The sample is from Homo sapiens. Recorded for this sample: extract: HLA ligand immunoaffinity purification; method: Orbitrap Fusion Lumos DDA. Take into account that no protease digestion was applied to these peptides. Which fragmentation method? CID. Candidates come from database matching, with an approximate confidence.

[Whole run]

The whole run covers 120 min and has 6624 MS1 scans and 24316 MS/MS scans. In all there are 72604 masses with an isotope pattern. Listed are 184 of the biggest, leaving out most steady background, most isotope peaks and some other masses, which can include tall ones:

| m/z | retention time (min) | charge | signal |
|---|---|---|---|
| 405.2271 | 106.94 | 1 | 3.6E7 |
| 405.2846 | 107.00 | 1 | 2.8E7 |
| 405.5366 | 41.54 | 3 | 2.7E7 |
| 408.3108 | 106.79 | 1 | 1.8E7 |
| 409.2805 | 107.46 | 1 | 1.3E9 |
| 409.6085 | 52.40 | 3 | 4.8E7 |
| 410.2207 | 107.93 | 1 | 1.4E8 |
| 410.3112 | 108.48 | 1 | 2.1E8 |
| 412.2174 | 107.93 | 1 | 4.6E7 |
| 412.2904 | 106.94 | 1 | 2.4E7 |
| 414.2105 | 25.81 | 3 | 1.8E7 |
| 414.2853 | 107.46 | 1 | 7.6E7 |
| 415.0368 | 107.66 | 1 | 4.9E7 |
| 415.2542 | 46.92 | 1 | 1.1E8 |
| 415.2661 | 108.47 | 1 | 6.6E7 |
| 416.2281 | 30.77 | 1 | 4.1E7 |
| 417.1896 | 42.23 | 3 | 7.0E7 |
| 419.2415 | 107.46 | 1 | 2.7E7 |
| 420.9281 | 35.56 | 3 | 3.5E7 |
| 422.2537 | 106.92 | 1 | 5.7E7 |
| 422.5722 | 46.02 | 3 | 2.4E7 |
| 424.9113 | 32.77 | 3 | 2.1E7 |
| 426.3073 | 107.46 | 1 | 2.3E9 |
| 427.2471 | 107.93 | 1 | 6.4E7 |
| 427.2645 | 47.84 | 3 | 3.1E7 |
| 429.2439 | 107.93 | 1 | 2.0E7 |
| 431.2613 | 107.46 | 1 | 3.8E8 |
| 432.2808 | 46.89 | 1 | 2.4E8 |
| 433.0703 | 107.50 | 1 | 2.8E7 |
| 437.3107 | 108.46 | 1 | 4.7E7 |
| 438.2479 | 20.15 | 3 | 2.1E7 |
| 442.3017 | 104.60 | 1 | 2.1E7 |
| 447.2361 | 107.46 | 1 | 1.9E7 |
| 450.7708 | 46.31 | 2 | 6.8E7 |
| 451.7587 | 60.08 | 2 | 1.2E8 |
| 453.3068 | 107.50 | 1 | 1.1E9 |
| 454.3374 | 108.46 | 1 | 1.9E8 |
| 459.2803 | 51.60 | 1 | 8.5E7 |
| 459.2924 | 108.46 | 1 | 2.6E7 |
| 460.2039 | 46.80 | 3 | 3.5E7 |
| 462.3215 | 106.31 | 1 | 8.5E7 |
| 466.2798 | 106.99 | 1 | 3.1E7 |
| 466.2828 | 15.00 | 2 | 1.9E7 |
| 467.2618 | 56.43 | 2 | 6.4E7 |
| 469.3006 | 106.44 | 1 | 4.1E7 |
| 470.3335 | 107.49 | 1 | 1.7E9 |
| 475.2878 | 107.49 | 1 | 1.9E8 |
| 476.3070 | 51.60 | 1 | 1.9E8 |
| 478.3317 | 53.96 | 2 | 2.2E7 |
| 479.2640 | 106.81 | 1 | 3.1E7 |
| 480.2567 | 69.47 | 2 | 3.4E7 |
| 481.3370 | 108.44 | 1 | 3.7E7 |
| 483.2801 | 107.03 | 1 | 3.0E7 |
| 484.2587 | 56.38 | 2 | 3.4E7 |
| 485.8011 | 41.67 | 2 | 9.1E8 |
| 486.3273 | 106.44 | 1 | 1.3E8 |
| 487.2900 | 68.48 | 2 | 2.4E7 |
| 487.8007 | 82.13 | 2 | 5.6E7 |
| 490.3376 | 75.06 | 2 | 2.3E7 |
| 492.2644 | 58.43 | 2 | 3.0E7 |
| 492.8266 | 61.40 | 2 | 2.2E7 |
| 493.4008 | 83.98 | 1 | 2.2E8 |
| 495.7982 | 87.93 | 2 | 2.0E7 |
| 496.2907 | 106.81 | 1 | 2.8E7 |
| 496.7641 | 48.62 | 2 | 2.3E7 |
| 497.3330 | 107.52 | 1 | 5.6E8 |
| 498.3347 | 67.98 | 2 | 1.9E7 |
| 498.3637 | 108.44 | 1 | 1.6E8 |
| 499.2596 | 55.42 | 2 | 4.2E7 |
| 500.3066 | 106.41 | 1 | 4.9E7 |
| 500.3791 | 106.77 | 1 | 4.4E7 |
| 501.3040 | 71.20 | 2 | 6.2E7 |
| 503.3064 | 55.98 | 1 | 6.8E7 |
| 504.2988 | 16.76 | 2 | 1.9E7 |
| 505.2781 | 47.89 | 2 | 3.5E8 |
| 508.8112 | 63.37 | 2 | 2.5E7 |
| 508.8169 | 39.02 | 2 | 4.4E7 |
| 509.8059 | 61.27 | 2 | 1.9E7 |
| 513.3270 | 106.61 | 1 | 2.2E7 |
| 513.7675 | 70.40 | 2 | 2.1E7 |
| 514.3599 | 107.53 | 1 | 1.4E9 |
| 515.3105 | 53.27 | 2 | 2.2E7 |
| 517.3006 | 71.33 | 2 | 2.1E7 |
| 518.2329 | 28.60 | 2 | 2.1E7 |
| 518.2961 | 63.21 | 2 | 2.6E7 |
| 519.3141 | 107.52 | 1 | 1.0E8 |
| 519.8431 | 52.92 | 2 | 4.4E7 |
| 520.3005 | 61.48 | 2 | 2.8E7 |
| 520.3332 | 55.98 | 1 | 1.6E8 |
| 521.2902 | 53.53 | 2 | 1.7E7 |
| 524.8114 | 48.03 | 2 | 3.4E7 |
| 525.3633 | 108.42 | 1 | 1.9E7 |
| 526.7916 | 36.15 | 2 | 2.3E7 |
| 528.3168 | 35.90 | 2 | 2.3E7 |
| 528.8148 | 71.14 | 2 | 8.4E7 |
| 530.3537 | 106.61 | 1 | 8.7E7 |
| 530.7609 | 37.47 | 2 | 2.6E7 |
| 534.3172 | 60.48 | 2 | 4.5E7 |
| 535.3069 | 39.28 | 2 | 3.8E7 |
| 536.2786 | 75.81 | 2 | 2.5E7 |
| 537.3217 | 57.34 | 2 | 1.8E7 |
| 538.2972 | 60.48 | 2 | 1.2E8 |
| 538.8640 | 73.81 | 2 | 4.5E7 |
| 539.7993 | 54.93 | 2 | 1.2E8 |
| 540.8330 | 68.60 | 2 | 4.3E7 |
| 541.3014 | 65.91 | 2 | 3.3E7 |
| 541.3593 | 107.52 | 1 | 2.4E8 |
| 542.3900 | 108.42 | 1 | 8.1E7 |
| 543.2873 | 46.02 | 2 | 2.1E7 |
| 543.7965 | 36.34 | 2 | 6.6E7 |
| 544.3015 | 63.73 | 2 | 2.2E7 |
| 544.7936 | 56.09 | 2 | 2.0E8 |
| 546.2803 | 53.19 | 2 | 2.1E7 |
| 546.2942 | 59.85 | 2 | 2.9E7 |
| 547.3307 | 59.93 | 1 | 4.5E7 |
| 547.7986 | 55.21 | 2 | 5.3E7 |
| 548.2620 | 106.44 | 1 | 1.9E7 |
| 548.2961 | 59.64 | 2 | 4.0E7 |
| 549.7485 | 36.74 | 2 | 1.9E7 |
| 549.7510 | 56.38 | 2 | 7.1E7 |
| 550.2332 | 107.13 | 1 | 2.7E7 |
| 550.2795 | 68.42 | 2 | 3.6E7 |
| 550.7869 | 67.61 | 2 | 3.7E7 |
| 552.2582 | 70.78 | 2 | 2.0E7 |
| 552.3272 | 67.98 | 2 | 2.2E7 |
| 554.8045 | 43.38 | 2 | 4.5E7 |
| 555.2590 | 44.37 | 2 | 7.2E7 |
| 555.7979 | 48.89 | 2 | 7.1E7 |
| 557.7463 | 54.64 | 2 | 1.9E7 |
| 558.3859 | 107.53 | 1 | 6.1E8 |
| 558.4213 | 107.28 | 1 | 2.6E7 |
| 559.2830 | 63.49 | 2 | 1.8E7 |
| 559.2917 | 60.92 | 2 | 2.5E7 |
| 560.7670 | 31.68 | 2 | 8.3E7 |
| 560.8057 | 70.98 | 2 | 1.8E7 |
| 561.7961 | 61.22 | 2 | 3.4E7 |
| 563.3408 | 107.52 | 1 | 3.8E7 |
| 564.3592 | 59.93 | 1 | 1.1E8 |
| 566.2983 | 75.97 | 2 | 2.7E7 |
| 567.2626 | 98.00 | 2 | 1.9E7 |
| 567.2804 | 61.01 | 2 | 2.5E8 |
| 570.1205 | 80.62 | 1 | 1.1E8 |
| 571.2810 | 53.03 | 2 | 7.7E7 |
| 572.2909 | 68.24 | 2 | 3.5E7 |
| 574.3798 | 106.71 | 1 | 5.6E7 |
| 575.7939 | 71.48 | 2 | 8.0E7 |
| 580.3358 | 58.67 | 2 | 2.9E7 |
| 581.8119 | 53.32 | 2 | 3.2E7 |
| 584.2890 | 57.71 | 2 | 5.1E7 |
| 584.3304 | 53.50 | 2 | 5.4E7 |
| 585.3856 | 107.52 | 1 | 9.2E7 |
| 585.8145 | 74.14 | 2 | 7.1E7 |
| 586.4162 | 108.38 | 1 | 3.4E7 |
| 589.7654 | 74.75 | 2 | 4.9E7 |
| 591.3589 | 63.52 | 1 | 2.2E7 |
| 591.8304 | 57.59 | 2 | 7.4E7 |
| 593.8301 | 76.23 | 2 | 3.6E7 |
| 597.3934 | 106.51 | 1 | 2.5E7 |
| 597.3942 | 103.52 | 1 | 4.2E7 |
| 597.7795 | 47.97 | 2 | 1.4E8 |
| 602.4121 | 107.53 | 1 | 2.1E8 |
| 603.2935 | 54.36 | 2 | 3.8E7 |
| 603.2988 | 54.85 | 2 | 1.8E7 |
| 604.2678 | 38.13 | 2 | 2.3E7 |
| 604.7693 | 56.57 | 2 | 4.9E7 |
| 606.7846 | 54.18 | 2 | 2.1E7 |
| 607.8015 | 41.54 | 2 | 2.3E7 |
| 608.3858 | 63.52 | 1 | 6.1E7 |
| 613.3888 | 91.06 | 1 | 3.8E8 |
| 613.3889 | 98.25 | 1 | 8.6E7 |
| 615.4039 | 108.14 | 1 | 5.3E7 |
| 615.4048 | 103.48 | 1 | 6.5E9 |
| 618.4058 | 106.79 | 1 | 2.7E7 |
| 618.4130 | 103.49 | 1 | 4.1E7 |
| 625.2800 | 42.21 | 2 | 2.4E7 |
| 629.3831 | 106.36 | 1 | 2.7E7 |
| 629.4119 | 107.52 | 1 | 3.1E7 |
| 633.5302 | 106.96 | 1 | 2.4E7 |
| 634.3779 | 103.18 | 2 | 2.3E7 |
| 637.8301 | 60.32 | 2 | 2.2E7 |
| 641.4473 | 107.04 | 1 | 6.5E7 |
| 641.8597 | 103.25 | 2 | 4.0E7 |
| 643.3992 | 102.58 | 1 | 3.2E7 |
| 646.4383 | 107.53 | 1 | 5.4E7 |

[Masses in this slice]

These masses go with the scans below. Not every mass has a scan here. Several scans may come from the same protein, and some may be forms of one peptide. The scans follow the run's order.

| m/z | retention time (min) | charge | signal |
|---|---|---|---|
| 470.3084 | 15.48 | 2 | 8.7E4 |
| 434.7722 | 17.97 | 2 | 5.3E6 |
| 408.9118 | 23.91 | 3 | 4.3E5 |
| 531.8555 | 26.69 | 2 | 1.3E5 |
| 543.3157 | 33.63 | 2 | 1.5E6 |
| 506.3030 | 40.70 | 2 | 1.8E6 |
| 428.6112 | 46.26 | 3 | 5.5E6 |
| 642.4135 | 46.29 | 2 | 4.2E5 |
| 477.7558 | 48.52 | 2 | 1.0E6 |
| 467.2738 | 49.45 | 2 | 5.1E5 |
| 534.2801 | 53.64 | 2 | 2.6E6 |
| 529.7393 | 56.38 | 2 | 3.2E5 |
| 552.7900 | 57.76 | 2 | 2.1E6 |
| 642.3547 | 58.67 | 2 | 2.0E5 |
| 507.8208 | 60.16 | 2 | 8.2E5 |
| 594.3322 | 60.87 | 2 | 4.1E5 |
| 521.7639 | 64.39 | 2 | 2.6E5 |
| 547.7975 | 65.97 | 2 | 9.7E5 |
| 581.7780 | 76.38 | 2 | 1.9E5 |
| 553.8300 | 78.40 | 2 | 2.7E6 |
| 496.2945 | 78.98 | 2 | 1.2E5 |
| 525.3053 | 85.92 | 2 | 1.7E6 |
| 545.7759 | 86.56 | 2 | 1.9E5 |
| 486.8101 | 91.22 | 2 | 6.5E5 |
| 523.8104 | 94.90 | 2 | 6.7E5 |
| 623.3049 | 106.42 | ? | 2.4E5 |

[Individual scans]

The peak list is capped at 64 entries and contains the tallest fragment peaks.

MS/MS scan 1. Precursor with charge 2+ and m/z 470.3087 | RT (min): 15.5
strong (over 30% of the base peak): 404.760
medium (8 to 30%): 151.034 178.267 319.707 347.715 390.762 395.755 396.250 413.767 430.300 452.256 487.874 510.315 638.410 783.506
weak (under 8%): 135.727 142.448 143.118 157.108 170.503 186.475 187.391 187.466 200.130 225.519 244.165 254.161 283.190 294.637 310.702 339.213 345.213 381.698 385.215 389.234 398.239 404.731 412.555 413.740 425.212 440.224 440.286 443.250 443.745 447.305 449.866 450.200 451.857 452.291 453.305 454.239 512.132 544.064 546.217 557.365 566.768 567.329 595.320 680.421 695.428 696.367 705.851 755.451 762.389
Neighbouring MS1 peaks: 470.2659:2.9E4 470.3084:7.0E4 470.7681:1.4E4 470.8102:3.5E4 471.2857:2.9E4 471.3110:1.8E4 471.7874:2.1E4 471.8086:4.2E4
Candidate: RPGAKKGIL
Confidence: probable, 90%
Close rivals: RPKQKVAL, outside chance, 5%
Different peptides fit this precursor.
Peak assignments, assuming the first:
  404.760 b8^2+
  395.755 b8-H2O^2+
  638.410 b6
  510.315 b5
  396.250 b8-NH3^2+
  319.707 b6^2+
  783.506 y8
  430.300 y4
  254.161 b2
  310.702 b6-H2O^2+
  339.213 b7-H2O^2+
  695.428 b7
  283.190 a3

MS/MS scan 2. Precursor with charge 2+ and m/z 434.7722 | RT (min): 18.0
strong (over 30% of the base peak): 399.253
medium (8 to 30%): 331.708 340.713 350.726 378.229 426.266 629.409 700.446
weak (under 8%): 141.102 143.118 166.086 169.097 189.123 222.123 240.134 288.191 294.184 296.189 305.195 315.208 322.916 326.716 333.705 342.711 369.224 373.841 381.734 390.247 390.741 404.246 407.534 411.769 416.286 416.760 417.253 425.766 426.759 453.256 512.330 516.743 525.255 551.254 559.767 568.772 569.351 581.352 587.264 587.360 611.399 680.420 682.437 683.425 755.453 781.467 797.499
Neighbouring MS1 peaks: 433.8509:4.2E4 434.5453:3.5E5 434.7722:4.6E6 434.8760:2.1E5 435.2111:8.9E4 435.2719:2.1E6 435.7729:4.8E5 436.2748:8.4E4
Candidate: APAGRKVGL
Confidence: secure, 99%
Peak assignments:
  399.253 y8^2+
  700.446 y7
  629.409 y6
  340.713 b7^2+
  350.726 y7^2+
  331.708 b7-H2O^2+
  369.224 b8^2+
  222.123 b3-H2O
  581.352 b6
  390.741 y8-NH3^2+
  141.102 a2
  169.097 b2
  425.766 p-H2O^2+
  680.420 b7
  797.499 y8
  189.123 y2
  288.191 y3
  416.286 y4
  240.134 b3
  683.425 y7-NH3
  315.208 y6^2+
  453.256 b5

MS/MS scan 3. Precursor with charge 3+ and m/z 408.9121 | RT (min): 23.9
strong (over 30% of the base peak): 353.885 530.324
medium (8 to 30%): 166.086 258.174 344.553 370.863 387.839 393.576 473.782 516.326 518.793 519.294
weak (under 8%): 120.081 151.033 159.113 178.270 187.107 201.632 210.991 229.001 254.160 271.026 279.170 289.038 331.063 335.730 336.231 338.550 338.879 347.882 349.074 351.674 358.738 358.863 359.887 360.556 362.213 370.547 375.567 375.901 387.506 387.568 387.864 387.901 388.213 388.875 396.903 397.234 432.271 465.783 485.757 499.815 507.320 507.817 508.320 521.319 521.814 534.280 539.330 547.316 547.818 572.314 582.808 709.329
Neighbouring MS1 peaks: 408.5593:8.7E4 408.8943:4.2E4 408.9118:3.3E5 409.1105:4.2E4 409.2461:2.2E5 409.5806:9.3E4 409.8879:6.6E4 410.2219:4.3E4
Candidate: RFKKRTELF
Confidence: secure, 98%
Peak assignments:
  530.324 b8^2+
  473.782 b7^2+
  166.086 y1
  120.081 immonium F
  521.814 b8-NH3^2+
  521.319 b8-H2O^2+
  397.234 y6^2+
  279.170 y2
  432.271 b3
  358.738 b5^2+

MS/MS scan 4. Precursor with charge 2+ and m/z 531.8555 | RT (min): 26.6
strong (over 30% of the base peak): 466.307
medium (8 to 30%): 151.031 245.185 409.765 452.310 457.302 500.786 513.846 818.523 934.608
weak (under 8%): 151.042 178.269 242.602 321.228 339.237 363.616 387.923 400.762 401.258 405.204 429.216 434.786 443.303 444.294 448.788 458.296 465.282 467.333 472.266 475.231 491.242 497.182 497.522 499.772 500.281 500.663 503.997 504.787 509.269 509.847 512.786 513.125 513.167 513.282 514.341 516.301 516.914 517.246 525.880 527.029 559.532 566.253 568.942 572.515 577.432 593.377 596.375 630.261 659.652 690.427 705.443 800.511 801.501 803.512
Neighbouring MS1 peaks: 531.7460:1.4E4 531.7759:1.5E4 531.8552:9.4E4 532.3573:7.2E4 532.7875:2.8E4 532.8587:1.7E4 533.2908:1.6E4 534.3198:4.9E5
Candidate: KPIKHTIII
Confidence: secure, 99%
Peak assignments:
  466.307 b8^2+
  818.523 b7
  457.302 b8-H2O^2+
  409.765 b7^2+
  245.185 y2
  934.608 y8
  467.333 b4
  596.375 y5
  400.762 b7-H2O^2+
  339.237 b3
  800.511 b7-H2O
  321.228 b3-H2O
  690.427 int(PIKHTI)
  705.443 b6
  801.501 b7-NH3
  465.282 int(HTII)

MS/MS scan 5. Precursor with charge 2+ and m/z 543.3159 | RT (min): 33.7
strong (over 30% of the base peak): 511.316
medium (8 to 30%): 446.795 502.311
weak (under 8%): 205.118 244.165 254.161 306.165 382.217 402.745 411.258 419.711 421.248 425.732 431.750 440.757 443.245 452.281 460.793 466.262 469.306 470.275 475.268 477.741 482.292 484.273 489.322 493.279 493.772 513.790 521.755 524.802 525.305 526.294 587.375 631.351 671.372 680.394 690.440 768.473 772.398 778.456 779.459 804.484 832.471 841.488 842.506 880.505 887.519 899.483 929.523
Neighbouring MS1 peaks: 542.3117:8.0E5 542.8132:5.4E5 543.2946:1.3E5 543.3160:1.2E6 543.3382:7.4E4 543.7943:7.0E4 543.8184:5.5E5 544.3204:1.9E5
Candidate: RPRLALNVM[Oxidation]
Confidence: probable, 90%
Peak assignments:
  511.316 p-CH4SO^2+
  460.793 b8^2+
  411.258 b7^2+
  254.161 b2
  832.471 y7
  804.484 b7-NH3
  929.523 y8
  768.473 y7-CH4SO
  452.281 b8-NH3^2+
  402.745 b7-NH3^2+
  690.440 b6-NH3

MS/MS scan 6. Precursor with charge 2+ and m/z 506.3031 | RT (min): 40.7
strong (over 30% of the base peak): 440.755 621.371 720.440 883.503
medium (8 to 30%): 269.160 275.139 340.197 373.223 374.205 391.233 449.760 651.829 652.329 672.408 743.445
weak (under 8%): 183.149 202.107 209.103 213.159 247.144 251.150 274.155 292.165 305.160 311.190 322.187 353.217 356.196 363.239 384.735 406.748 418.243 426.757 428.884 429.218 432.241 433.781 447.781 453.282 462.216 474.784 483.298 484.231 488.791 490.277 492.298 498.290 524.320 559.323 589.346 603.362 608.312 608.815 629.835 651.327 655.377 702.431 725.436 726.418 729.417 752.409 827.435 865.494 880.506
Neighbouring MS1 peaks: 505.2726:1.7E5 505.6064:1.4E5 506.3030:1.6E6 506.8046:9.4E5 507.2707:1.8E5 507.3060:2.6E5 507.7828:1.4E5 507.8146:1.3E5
Candidate: KYVPAIAHL
Confidence: secure, 99%
Peak assignments:
  621.371 y6
  883.503 y8
  720.440 y7
  440.755 b8^2+
  391.233 b3
  743.445 b7
  373.223 b3-H2O
  275.139 b2-NH3
  374.205 b3-NH3
  269.160 y2
  672.408 b6
  340.197 y3
  432.241 b8-NH3^2+
  490.277 int(PAIAH)
  292.165 b2
  274.155 b2-H2O
  726.418 b7-NH3
  453.282 y4
  251.150 y2-H2O
  209.103 int(AH)
  524.320 y5
  363.239 a3
  311.190 y6^2+
  725.436 b7-H2O
  559.323 b5
  880.506 b8
  353.217 int(PAIA)
  655.377 b6-NH3
  322.187 y3-H2O

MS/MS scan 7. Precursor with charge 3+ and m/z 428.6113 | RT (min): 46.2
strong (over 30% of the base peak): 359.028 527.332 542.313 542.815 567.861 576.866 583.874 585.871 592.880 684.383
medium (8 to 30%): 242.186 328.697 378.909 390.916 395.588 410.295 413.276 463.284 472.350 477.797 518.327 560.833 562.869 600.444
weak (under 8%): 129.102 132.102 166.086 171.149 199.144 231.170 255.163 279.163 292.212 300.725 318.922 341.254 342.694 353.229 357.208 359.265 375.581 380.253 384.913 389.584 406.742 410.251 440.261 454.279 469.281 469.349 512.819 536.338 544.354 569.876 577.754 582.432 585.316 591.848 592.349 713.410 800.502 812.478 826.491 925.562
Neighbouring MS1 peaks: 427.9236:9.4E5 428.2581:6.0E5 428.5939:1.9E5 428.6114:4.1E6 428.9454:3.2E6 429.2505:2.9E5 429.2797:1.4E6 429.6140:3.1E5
Candidate: VPRSPFKIKVL
Confidence: secure, 99%
Peak assignments:
  592.880 y10^2+
  527.332 b9^2+
  576.866 b10^2+
  583.874 y10-H2O^2+
  567.861 b10-H2O^2+
  684.383 b6
  472.350 y4
  395.588 y10^3+
  600.444 y5
  518.327 b9-H2O^2+
  463.284 b8^2+
  242.186 int(KI)
  585.316 int(PRSPF)
  544.354 y9^2+
  359.265 y3
  713.410 int(PRSPFK)
  454.279 b8-H2O^2+
  406.742 b7^2+
  812.478 b7
  132.102 y1
  925.562 b8
  231.170 y2
  341.254 y3-H2O
  300.725 y5^2+
  440.261 b4
  469.349 int(KIKV)
  292.212 y5-NH3^2+
  342.694 b6^2+
  353.229 b3

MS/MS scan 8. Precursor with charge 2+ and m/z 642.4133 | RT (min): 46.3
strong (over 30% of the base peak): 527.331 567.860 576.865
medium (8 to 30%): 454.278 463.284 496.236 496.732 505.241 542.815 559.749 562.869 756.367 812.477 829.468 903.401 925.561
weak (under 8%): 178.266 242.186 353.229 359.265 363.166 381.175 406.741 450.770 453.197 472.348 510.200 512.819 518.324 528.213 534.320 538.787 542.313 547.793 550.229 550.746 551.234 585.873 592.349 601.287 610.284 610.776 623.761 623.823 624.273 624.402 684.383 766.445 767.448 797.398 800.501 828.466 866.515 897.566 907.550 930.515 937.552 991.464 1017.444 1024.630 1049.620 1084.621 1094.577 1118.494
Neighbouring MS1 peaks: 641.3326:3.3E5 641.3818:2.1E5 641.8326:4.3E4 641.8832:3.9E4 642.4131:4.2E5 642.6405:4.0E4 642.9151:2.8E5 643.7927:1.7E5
Same neutral mass as scan 7, at another charge and at about the same time. The peaks in common include scan 7's b7, b7^2+, b8, b8^2+, b9^2+, b10^2+, y3 and y4.
Candidate: VPRSPFKIKVL
Confidence: secure, 99%
Peak assignments:
  576.865 b10^2+
  567.860 b10-H2O^2+
  527.331 b9^2+
  925.561 b8
  463.284 b8^2+
  812.477 b7
  454.278 b8-H2O^2+
  684.383 b6
  907.550 b8-H2O
  359.265 y3
  472.348 y4
  518.324 b9-H2O^2+
  406.741 b7^2+
  353.229 b3
  897.566 a8
  242.186 int(KI)

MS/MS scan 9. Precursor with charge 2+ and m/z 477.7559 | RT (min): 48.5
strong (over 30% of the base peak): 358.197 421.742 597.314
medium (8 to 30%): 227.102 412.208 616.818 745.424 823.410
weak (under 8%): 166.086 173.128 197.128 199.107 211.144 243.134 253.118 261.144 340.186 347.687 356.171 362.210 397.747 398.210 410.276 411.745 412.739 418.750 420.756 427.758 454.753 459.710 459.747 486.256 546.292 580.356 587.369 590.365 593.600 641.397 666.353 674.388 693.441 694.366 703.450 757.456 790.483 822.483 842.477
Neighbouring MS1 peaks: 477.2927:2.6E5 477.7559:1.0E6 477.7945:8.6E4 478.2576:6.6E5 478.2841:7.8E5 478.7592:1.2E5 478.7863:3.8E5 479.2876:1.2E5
Candidate: HAFIQPEI
Confidence: secure, 99%
Peak assignments:
  597.314 b5
  358.197 y3
  823.410 b7
  412.208 b7^2+
  227.102 int(PE)
  243.134 y2-H2O
  340.186 y3-H2O
  486.256 y4
  347.687 b6^2+
  199.107 int(PE-CO)
  356.171 b3
  261.144 y2
  694.366 b6
Likely also present: IPAKPPVSF [z=2] - y1 166.086, b2 211.144, y2 253.118, b4 410.276, y5 546.292, y6 674.388, b7 703.450, y7 745.424, b8 790.483, y8 842.477

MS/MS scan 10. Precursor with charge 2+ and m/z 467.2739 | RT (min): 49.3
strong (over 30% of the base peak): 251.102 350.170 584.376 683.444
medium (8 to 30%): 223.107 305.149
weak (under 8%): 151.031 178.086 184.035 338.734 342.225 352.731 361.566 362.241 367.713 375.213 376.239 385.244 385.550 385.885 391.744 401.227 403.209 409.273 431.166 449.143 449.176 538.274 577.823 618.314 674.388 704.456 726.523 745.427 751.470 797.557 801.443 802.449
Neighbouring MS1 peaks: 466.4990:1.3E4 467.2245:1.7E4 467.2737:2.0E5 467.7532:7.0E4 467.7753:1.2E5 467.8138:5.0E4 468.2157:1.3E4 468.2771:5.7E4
Candidate: SYVPKVAGL
Confidence: secure, 99%
Peak assignments:
  584.376 y6
  350.170 b3
  251.102 b2
  683.444 y7
  223.107 a2
  342.225 y7^2+
  745.427 b7
  674.388 b6
  802.449 b8

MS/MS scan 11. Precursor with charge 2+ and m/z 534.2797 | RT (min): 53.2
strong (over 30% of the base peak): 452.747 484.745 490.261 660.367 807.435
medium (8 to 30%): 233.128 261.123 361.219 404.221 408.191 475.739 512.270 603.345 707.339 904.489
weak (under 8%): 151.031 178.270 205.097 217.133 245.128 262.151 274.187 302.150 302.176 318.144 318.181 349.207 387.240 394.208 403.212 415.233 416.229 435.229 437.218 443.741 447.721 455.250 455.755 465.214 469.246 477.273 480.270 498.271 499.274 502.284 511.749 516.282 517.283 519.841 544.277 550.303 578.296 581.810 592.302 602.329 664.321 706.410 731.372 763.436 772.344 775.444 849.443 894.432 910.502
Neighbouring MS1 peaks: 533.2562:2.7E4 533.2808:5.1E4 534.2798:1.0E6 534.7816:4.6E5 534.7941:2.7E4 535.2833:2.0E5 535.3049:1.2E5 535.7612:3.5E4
Candidate: YPFGLESRV
Confidence: secure, 99%
Peak assignments:
  452.747 y8^2+
  807.435 y7
  660.367 y6
  490.261 y4
  361.219 y3
  475.739 b8^2+
  404.221 y7^2+
  603.345 y5
  233.128 a2
  261.123 b2
  408.191 b3
  707.339 b6
  904.489 y8
  578.296 b5
  550.303 a5
  217.133 int(PF-CO)
  245.128 int(PF)
  465.214 b4
  415.233 int(PFGL)
  443.741 y8-H2O^2+
  302.150 int(PFG)
  318.181 int(FGL)
  205.097 int(FG)
  437.218 a4
  302.176 y5^2+
  544.277 int(PFGLE)
  274.187 y2

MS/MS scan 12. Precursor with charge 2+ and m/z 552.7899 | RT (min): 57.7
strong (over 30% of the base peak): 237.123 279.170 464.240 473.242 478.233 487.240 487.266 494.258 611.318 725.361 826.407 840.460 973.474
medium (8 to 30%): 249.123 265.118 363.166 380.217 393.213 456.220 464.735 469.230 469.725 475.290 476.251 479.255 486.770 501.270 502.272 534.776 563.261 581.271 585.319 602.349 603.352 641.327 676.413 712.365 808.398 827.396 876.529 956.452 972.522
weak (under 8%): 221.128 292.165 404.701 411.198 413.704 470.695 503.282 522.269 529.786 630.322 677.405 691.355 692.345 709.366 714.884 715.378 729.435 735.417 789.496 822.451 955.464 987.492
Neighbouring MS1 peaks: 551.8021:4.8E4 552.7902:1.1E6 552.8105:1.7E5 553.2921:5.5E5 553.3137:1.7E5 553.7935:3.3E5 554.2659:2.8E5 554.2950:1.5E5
Candidate: TYKAFNTFI
Confidence: secure, 99%
Peak assignments:
  478.233 b8-H2O^2+
  973.474 b8
  840.460 y7
  611.318 b5
  279.170 y2
  826.407 b7
  487.240 b8^2+
  237.123 a2
  725.361 b6
  494.258 y4
  265.118 b2
  393.213 b3
  712.365 y6
  808.398 b7-H2O
  249.123 int(TF)
  380.217 y3
  476.251 y4-H2O
  363.166 int(FNT)
  956.452 b8-NH3
  641.327 y5
  404.701 b7-H2O^2+
  413.704 b7^2+
  822.451 y7-H2O
  221.128 int(TF-CO)
  292.165 int(YK)
  955.464 b8-H2O

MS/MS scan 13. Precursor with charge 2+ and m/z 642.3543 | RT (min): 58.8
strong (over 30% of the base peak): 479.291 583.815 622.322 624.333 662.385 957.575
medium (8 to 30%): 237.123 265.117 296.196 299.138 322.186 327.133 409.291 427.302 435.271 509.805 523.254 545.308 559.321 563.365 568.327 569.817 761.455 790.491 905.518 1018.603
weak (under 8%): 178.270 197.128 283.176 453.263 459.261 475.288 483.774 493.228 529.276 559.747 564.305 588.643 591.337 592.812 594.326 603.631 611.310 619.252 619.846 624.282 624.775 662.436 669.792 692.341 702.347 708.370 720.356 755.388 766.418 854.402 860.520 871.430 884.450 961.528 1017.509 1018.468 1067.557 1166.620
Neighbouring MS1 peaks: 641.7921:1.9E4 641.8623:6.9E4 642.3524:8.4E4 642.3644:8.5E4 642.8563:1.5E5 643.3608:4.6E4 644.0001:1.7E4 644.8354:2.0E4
Candidate: YYPVVPGKYVV
Confidence: secure, 99%
Peak assignments:
  479.291 y9^2+
  662.385 y6
  957.575 y9
  622.322 b5
  583.815 b10^2+
  299.138 a2
  761.455 y7
  327.133 b2
  545.308 int(PGKYV)
  523.254 b4
  296.196 int(PVV)
  1067.557 b9
  1166.620 b10
  594.326 a5
  283.176 int(PGK)
  459.261 int(YPVV)
  197.128 int(PV)
  860.520 y8

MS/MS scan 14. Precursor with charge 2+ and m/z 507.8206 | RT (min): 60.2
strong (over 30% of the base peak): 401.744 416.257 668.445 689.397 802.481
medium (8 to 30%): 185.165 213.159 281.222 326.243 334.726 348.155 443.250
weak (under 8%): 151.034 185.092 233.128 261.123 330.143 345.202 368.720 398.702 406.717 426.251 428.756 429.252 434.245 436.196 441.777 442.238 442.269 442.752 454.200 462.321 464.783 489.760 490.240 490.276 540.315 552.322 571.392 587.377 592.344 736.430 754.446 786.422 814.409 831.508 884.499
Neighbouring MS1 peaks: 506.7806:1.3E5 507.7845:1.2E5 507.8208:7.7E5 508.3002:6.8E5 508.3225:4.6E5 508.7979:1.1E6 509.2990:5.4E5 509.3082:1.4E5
Candidate: LVIPFAVQK
Confidence: probable, 90%
Peak assignments:
  689.397 y6
  401.744 y7^2+
  802.481 y7
  213.159 b2
  326.243 b3
  185.165 a2
  345.202 y6^2+
  429.252 int(IPFA)
  592.344 y5
Likely also present: SPYPGLRLI [z=2] - b2 185.092, b3 348.155, y5 571.392, y6 668.445, y7 831.508, b8 884.499

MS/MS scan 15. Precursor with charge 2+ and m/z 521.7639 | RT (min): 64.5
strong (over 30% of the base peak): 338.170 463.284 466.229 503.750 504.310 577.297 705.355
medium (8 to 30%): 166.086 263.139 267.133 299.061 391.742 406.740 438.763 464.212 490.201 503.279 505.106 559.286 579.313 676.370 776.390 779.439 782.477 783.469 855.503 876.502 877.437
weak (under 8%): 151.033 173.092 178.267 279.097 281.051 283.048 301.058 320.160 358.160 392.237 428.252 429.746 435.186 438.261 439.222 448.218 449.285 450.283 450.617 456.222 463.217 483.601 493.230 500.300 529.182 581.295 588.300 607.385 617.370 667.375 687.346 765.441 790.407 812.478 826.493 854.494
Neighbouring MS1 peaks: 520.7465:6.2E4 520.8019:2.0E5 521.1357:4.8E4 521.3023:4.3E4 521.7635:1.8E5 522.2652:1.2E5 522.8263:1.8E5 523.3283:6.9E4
Candidate: SFTQIQATF
Confidence: secure, 99%
Peak assignments:
  466.229 y4
  705.355 b6
  577.297 b5
  338.170 y3
  579.313 y5
  877.437 b8
  166.086 y1
  464.212 b4
  559.286 b5-H2O
  267.133 y2
  776.390 b7
  448.218 y4-H2O
  173.092 int(AT)
  320.160 y3-H2O
  687.346 b6-H2O
  790.407 y7-H2O

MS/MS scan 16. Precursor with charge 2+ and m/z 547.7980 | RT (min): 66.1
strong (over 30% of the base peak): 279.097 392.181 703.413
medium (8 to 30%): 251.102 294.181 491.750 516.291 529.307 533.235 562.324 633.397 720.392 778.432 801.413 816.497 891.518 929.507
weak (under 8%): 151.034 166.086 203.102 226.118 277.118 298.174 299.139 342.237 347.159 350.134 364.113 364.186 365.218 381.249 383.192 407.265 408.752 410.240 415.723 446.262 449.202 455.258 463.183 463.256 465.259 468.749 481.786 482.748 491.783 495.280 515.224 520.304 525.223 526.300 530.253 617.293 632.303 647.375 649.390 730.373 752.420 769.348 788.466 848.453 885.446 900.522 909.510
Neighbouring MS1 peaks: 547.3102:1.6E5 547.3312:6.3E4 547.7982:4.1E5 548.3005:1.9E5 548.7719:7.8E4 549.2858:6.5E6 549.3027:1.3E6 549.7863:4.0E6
Candidate: DYIPQLAKF
Confidence: secure, 99%
Peak assignments:
  703.413 y6
  279.097 b2
  392.181 b3
  801.413 b7
  251.102 a2
  929.507 b8
  294.181 y2
  816.497 y7
  364.186 a3
  730.373 b6
  166.086 y1
  617.293 b5
  465.259 b8^2+
  410.240 int(PQLA)
  408.752 y7^2+
  365.218 y3
  226.118 int(PQ)

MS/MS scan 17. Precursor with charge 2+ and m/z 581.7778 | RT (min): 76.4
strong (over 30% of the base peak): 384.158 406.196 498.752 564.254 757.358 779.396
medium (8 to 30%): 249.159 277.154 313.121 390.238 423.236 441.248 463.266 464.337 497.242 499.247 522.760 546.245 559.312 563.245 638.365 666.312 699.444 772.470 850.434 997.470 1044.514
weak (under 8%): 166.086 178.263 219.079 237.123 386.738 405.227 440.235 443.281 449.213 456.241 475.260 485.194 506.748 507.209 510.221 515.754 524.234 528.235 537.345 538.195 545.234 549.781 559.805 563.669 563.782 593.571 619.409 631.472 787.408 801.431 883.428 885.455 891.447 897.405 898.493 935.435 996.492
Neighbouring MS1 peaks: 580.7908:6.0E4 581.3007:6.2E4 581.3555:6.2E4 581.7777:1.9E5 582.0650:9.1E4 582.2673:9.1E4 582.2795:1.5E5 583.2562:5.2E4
Candidate: IYEPYLAM[Oxidation]F
Confidence: secure, 99%
Peak assignments:
  779.396 b6
  384.158 y3
  757.358 y6
  406.196 b3
  850.434 b7
  997.470 b8
  277.154 b2
  313.121 y2
  666.312 b5
  497.242 y4
  249.159 a2
  549.781 p-CH4SO^2+
  219.079 int(AM[Oxidation])
  166.086 y1

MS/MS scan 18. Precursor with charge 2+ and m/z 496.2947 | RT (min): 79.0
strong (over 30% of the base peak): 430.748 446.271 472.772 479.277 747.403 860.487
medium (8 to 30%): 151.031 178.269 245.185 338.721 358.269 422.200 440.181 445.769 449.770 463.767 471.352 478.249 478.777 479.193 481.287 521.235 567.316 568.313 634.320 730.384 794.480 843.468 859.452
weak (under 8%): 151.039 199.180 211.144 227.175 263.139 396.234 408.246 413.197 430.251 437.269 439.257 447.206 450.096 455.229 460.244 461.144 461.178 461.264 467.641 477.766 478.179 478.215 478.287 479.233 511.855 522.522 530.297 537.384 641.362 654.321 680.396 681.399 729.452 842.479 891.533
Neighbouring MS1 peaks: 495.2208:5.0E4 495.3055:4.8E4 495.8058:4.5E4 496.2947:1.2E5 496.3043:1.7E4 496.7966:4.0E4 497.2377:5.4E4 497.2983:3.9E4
Candidate: VYNGSLLLI
Confidence: probable, 90%
Peak assignments:
  860.487 b8
  747.403 b7
  245.185 y2
  634.320 b6
  358.269 y3
  471.352 y4
  521.235 b5
  843.468 b8-NH3
  227.175 y2-H2O
  263.139 b2
  842.479 b8-H2O
  729.452 y7

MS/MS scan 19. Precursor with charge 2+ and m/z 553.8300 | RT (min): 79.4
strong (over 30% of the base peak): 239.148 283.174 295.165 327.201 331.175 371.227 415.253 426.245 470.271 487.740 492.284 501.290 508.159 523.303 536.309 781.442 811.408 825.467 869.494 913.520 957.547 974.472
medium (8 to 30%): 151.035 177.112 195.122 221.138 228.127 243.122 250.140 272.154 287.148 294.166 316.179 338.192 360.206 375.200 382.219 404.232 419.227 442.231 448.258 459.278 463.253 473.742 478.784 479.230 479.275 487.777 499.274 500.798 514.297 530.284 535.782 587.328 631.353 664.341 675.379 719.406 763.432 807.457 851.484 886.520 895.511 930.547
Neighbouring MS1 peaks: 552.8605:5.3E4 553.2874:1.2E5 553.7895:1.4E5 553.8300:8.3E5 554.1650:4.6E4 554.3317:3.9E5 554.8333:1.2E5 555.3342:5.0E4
Candidate: no peptide assigned

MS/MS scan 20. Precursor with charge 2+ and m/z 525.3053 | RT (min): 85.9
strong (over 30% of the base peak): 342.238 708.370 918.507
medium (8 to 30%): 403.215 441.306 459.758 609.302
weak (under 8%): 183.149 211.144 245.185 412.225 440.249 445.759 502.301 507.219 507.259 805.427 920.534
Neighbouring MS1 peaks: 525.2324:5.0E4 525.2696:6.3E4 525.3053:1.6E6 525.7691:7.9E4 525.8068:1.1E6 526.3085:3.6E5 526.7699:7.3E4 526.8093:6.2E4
Candidate: VPPEWVPII
Confidence: uncertain, 60%
Close rivals: AAFFTAVPIL, outside chance, 35%
Different peptides fit this precursor.
Peak assignments, assuming the first:
  708.370 b6
  342.238 y3
  918.507 b8
  609.302 b5
  441.306 y4
  211.144 int(PI)
  805.427 b7
  183.149 int(PI-CO)
  245.185 y2

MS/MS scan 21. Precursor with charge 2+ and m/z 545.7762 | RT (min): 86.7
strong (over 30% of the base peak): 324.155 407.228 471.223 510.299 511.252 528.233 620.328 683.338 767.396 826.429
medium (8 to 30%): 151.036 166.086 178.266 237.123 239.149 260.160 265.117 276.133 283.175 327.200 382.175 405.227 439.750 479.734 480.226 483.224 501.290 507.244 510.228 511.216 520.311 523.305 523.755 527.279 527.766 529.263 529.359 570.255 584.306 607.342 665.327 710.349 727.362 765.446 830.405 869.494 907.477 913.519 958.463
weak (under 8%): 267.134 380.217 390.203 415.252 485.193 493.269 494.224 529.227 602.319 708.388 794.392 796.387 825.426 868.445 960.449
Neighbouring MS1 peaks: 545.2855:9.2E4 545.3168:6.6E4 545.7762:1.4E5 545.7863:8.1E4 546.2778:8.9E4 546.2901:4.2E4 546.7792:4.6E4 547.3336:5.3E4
Candidate: LYTELFTGF
Confidence: secure, 99%
Peak assignments:
  471.223 y4
  620.328 b5
  767.396 b6
  324.155 y3
  507.244 b4
  584.306 y5
  166.086 y1
  602.319 b5-H2O
  868.445 b7
  390.203 int(ELF)
  796.387 y7-H2O
Likely also present: FYATSIFQL [z=2] - y2 260.160, b3 382.175, y3 407.228, b4 483.224, y4 520.311, b5 570.255, y5 607.342, b6 683.338, y6 708.388, b7 830.405, b8 958.463

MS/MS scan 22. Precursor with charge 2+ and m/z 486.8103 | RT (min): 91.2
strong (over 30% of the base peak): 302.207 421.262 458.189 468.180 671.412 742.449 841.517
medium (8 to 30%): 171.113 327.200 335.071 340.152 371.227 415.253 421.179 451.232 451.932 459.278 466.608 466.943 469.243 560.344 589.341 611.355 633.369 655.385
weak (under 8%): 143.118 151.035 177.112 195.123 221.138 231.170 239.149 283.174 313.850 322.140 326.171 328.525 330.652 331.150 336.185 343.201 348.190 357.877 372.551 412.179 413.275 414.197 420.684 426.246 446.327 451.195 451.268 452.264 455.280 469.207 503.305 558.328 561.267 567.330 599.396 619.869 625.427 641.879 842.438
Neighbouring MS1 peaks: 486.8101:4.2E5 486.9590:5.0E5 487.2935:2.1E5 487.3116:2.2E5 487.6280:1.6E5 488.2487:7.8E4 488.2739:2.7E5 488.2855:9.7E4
Candidate: IYAPLIAVL
Confidence: secure, 99%
Peak assignments:
  671.412 b6
  841.517 b8
  302.207 y3
  742.449 b7
  625.427 y6
  231.170 y2
  558.328 b5
  348.190 b3

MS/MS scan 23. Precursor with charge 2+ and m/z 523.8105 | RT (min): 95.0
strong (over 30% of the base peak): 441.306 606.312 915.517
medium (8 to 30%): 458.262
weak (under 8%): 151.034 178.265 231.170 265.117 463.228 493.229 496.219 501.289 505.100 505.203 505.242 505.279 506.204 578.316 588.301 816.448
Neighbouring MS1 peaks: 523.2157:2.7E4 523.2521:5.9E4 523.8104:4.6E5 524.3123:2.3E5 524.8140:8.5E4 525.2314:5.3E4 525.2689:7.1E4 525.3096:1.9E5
Candidate: TYLDIPLVI
Confidence: secure, 99%
Peak assignments:
  606.312 b5
  441.306 y4
  915.517 b8
  816.448 b7
  588.301 b5-H2O
  231.170 y2
  578.316 a5
  493.229 b4
  265.117 b2

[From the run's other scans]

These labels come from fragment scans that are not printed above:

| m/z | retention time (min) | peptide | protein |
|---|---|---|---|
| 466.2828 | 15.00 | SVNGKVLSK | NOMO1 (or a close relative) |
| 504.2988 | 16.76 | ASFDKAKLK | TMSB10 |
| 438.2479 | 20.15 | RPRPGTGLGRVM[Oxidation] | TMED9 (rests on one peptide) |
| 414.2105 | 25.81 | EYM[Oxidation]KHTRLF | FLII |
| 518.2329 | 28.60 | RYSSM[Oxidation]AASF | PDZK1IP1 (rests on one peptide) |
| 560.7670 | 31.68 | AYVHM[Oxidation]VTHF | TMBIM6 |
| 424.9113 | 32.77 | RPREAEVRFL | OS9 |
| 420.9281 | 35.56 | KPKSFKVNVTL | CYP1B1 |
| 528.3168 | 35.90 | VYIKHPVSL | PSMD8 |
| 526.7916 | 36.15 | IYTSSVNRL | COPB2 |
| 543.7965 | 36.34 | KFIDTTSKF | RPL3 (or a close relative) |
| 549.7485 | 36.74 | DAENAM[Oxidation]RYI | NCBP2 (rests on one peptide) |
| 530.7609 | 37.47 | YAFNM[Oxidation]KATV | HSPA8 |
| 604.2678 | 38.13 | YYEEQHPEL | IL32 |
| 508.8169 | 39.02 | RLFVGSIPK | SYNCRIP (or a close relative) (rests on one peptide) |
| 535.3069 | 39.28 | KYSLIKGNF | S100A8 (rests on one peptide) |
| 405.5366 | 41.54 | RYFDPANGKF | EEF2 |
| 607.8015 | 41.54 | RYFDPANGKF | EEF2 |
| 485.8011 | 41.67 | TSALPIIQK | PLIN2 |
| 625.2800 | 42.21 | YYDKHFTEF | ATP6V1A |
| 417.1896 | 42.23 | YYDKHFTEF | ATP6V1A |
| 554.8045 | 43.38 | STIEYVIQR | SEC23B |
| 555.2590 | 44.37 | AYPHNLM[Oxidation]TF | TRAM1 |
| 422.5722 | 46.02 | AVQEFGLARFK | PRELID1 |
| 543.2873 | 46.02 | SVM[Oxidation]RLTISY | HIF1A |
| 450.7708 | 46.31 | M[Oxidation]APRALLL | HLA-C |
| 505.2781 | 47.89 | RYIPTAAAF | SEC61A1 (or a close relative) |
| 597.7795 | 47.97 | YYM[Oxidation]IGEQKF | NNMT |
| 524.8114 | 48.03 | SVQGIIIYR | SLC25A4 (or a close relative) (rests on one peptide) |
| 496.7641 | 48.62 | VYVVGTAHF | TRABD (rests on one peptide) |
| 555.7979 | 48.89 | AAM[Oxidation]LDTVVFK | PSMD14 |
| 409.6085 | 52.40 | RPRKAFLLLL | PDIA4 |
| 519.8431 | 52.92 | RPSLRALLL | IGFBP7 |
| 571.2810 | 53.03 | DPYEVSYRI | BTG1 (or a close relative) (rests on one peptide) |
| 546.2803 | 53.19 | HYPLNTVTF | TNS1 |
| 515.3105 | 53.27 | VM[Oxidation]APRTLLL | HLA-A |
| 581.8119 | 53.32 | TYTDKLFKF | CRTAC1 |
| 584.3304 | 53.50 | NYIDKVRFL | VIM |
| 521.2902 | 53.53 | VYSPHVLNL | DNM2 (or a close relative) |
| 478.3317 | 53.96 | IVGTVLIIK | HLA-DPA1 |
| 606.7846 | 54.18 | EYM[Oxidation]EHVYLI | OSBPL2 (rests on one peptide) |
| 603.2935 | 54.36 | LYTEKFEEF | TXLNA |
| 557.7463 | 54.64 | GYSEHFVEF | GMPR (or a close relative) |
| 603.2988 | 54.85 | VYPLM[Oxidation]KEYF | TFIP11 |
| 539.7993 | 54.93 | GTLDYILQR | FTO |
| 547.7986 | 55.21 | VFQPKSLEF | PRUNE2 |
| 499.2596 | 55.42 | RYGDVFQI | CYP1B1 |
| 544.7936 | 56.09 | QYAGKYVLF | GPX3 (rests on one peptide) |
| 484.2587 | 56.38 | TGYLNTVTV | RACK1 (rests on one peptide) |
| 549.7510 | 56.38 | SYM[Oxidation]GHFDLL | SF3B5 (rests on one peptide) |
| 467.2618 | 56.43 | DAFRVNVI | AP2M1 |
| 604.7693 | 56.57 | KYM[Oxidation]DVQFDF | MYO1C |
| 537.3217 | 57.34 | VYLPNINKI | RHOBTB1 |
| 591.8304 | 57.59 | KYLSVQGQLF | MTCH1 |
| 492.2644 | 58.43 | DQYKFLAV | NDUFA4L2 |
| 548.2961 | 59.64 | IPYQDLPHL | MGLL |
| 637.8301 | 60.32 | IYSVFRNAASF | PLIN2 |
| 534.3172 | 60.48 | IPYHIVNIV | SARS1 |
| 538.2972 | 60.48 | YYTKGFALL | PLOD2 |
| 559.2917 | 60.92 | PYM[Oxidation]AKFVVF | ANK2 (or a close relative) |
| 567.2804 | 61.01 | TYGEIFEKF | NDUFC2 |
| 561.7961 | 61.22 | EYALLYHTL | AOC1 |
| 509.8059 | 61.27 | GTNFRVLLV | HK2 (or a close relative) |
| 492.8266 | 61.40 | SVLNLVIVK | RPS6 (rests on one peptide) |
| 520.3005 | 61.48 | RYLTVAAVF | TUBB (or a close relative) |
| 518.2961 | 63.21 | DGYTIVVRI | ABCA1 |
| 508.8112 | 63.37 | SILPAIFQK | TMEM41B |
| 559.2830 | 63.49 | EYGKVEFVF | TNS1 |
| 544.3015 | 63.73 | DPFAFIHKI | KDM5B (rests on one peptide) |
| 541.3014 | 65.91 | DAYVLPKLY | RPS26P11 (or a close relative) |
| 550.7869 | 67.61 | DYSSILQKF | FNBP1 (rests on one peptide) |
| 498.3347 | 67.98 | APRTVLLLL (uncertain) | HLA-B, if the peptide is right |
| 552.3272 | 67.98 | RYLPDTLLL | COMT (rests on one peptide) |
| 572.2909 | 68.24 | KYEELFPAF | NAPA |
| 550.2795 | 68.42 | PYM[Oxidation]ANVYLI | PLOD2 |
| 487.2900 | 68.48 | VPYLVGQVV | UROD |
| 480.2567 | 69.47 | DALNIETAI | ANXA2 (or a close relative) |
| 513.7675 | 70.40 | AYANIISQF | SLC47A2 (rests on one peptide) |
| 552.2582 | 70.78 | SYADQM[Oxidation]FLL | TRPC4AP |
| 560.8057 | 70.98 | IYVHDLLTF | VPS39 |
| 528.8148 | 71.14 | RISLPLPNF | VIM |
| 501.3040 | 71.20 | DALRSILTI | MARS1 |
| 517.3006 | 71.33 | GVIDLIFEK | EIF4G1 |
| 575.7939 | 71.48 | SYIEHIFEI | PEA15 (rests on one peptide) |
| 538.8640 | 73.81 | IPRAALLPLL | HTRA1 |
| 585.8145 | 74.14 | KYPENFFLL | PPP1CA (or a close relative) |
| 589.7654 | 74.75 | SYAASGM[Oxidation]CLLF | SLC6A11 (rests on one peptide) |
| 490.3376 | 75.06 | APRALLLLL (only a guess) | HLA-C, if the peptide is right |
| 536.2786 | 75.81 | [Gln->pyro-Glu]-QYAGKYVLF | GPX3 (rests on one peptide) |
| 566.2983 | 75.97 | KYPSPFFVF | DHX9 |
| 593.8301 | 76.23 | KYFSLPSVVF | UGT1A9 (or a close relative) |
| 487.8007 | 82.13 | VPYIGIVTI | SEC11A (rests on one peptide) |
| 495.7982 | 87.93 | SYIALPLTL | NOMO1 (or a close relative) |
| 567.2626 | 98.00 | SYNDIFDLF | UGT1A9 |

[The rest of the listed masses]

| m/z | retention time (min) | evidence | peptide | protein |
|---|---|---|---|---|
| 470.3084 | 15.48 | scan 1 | RPGAKKGIL | BHMT2 |
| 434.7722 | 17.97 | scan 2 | APAGRKVGL | RPL8 |
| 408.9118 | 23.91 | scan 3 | RFKKRTELF | RPL8 |
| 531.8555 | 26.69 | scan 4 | KPIKHTIII | FLNC |
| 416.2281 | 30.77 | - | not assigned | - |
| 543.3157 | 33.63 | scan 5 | RPRLALNVM[Oxidation] | CLPTM1L |
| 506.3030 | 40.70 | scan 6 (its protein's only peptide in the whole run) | KYVPAIAHL | CPVL (rests on one peptide) |
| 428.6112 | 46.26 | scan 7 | VPRSPFKIKVL | FLNC |
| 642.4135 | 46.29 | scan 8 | VPRSPFKIKVL | FLNC |
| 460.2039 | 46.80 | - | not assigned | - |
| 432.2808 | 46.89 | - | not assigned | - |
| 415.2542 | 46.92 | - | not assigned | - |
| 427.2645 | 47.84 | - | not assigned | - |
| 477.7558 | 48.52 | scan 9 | HAFIQPEI | USP47 |
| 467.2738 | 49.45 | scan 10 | SYVPKVAGL | FLNC |
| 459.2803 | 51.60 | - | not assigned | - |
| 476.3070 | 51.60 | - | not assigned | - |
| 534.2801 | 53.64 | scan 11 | YPFGLESRV | BHMT2 |
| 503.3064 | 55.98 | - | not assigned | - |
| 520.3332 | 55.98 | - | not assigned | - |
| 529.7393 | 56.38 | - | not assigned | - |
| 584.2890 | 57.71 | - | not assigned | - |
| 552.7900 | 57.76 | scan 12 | TYKAFNTFI | CLPTM1L |
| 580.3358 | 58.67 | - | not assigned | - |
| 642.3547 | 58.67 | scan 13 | YYPVVPGKYVV | FLNC |
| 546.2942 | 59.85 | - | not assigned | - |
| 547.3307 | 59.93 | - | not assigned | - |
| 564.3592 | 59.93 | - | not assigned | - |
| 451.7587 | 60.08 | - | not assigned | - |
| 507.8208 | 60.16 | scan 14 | LVIPFAVQK | FLNC |
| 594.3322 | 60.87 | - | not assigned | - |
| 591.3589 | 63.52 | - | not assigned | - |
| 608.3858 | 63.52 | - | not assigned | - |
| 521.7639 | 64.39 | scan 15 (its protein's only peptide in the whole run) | SFTQIQATF | VPS13D (rests on one peptide) |
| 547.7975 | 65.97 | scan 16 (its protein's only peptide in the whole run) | DYIPQLAKF | GLS (rests on one peptide) |
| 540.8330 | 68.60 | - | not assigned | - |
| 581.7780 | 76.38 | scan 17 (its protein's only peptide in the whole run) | IYEPYLAM[Oxidation]F | TRPM8 (rests on one peptide) |
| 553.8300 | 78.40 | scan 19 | not assigned | - |
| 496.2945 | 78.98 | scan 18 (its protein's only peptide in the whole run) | VYNGSLLLI | SEMA4A (rests on one peptide) |
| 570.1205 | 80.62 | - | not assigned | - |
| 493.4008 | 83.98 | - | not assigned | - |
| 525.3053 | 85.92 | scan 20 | VPPEWVPII (uncertain) | BAG6, if the peptide is right |
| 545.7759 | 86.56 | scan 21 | LYTELFTGF | SYVN1 |
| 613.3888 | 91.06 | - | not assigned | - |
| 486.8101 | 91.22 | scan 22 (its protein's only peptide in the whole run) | IYAPLIAVL | ATRNL1 (rests on one peptide) |
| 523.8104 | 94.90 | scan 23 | TYLDIPLVI | USP47 |
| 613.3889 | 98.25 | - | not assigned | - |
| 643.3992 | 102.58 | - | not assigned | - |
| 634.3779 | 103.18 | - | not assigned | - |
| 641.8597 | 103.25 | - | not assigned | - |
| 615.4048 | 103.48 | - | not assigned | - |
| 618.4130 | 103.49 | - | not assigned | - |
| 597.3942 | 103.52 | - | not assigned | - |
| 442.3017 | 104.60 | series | likely a PEG-type polymer or detergent, one of a series with steps of C2H4O | - |
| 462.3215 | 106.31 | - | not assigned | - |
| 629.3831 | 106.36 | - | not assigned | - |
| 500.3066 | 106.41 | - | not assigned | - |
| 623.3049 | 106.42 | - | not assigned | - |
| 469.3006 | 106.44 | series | likely a PEG-type polymer or detergent, one of a series with steps of C2H4O | - |
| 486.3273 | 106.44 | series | likely a PEG-type polymer or detergent, one of a series with steps of C2H4O | - |
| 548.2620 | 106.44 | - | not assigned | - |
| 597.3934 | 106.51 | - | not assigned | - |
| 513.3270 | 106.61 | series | likely a PEG-type polymer or detergent, one of a series with steps of C2H4O | - |
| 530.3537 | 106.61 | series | likely a PEG-type polymer or detergent, one of a series with steps of C2H4O | - |
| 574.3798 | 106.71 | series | likely a PEG-type polymer or detergent, one of a series with steps of C2H4O | - |
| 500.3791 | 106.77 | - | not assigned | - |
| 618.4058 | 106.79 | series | likely a PEG-type polymer or detergent, one of a series with steps of C2H4O | - |
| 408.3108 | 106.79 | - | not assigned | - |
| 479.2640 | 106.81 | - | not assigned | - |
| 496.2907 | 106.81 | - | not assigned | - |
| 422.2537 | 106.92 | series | likely a PEG-type polymer or detergent, one of a series with steps of C2H4O | - |
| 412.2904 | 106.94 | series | likely a PEG-type polymer or detergent, one of a series with steps of C2H4O | - |
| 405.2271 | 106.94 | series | likely a PEG-type polymer or detergent, one of a series with steps of C2H4O | - |
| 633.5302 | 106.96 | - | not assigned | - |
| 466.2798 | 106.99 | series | likely a PEG-type polymer or detergent, one of a series with steps of C2H4O | - |
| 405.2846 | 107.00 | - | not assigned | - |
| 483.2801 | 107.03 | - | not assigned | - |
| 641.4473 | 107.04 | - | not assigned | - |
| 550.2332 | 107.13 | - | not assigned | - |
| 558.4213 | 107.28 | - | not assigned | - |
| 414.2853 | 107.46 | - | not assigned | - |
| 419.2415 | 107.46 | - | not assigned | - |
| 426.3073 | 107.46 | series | likely a PEG-type polymer or detergent, one of a series with steps of C2H4O | - |
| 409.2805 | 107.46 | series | likely a PEG-type polymer or detergent, one of a series with steps of C2H4O | - |
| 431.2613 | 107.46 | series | likely a PEG-type polymer or detergent, one of a series with steps of C2H4O | - |
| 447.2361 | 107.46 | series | likely a PEG-type polymer or detergent, one of a series with steps of C2H4O | - |
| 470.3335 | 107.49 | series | likely a PEG-type polymer or detergent, one of a series with steps of C2H4O | - |
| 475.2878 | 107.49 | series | likely a PEG-type polymer or detergent, one of a series with steps of C2H4O | - |
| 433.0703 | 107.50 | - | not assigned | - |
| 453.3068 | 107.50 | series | likely a PEG-type polymer or detergent, one of a series with steps of C2H4O | - |
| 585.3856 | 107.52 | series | likely a PEG-type polymer or detergent, one of a series with steps of C2H4O | - |
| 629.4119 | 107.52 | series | likely a PEG-type polymer or detergent, one of a series with steps of C2H4O | - |
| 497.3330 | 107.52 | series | likely a PEG-type polymer or detergent, one of a series with steps of C2H4O | - |
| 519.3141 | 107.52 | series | likely a PEG-type polymer or detergent, one of a series with steps of C2H4O | - |
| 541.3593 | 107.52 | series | likely a PEG-type polymer or detergent, one of a series with steps of C2H4O | - |
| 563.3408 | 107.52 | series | likely a PEG-type polymer or detergent, one of a series with steps of C2H4O | - |
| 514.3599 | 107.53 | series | likely a PEG-type polymer or detergent, one of a series with steps of C2H4O | - |
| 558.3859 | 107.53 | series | likely a PEG-type polymer or detergent, one of a series with steps of C2H4O | - |
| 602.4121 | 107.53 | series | likely a PEG-type polymer or detergent, one of a series with steps of C2H4O | - |
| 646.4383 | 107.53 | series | likely a PEG-type polymer or detergent, one of a series with steps of C2H4O | - |
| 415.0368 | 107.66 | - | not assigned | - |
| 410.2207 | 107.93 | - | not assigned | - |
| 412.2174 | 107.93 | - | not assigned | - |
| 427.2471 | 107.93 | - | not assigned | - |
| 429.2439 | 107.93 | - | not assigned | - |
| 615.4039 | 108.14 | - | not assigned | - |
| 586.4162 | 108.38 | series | likely a PEG-type polymer or detergent, one of a series with steps of C2H4O | - |
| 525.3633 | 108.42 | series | likely a PEG-type polymer or detergent, one of a series with steps of C2H4O | - |
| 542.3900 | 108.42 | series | likely a PEG-type polymer or detergent, one of a series with steps of C2H4O | - |
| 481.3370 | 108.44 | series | likely a PEG-type polymer or detergent, one of a series with steps of C2H4O | - |
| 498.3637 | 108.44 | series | likely a PEG-type polymer or detergent, one of a series with steps of C2H4O | - |
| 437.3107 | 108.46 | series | likely a PEG-type polymer or detergent, one of a series with steps of C2H4O | - |
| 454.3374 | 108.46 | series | likely a PEG-type polymer or detergent, one of a series with steps of C2H4O | - |
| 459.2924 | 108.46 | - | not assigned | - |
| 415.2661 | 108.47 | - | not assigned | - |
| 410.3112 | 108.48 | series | likely a PEG-type polymer or detergent, one of a series with steps of C2H4O | - |

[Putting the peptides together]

- Scans 1 and 11: 2 peptides of S-methylmethionine--homocysteine S-methyltransferase BHMT2 (BHMT2, Q9H2M3). These scans cover residues 6-14 and 258-266 of its 363 residues.
- Scans 2 and 3: 2 peptides of Large ribosomal subunit protein uL2 (RPL8, P62917). These scans cover residues 68-76 and 229-237 of its 257 residues.
- Scans 4, 7, 8, 10, 13 and 14: 5 peptides of Filamin-C (FLNC, Q14315). These scans cover residues 339-347, 537-547, 734-742, 1524-1534 and 1787-1795 of its 2725 residues.
- Scans 5 and 12: 2 peptides of Lipid scramblase CLPTM1L (CLPTM1L, Q96KA5). These scans cover residues 171-179 and 470-478 of its 538 residues.
- Scans 9 and 23: 2 peptides of Ubiquitin carboxyl-terminal hydrolase 47 (USP47, Q96K76). These scans cover residues 323-331 and 348-355 of its 1375 residues.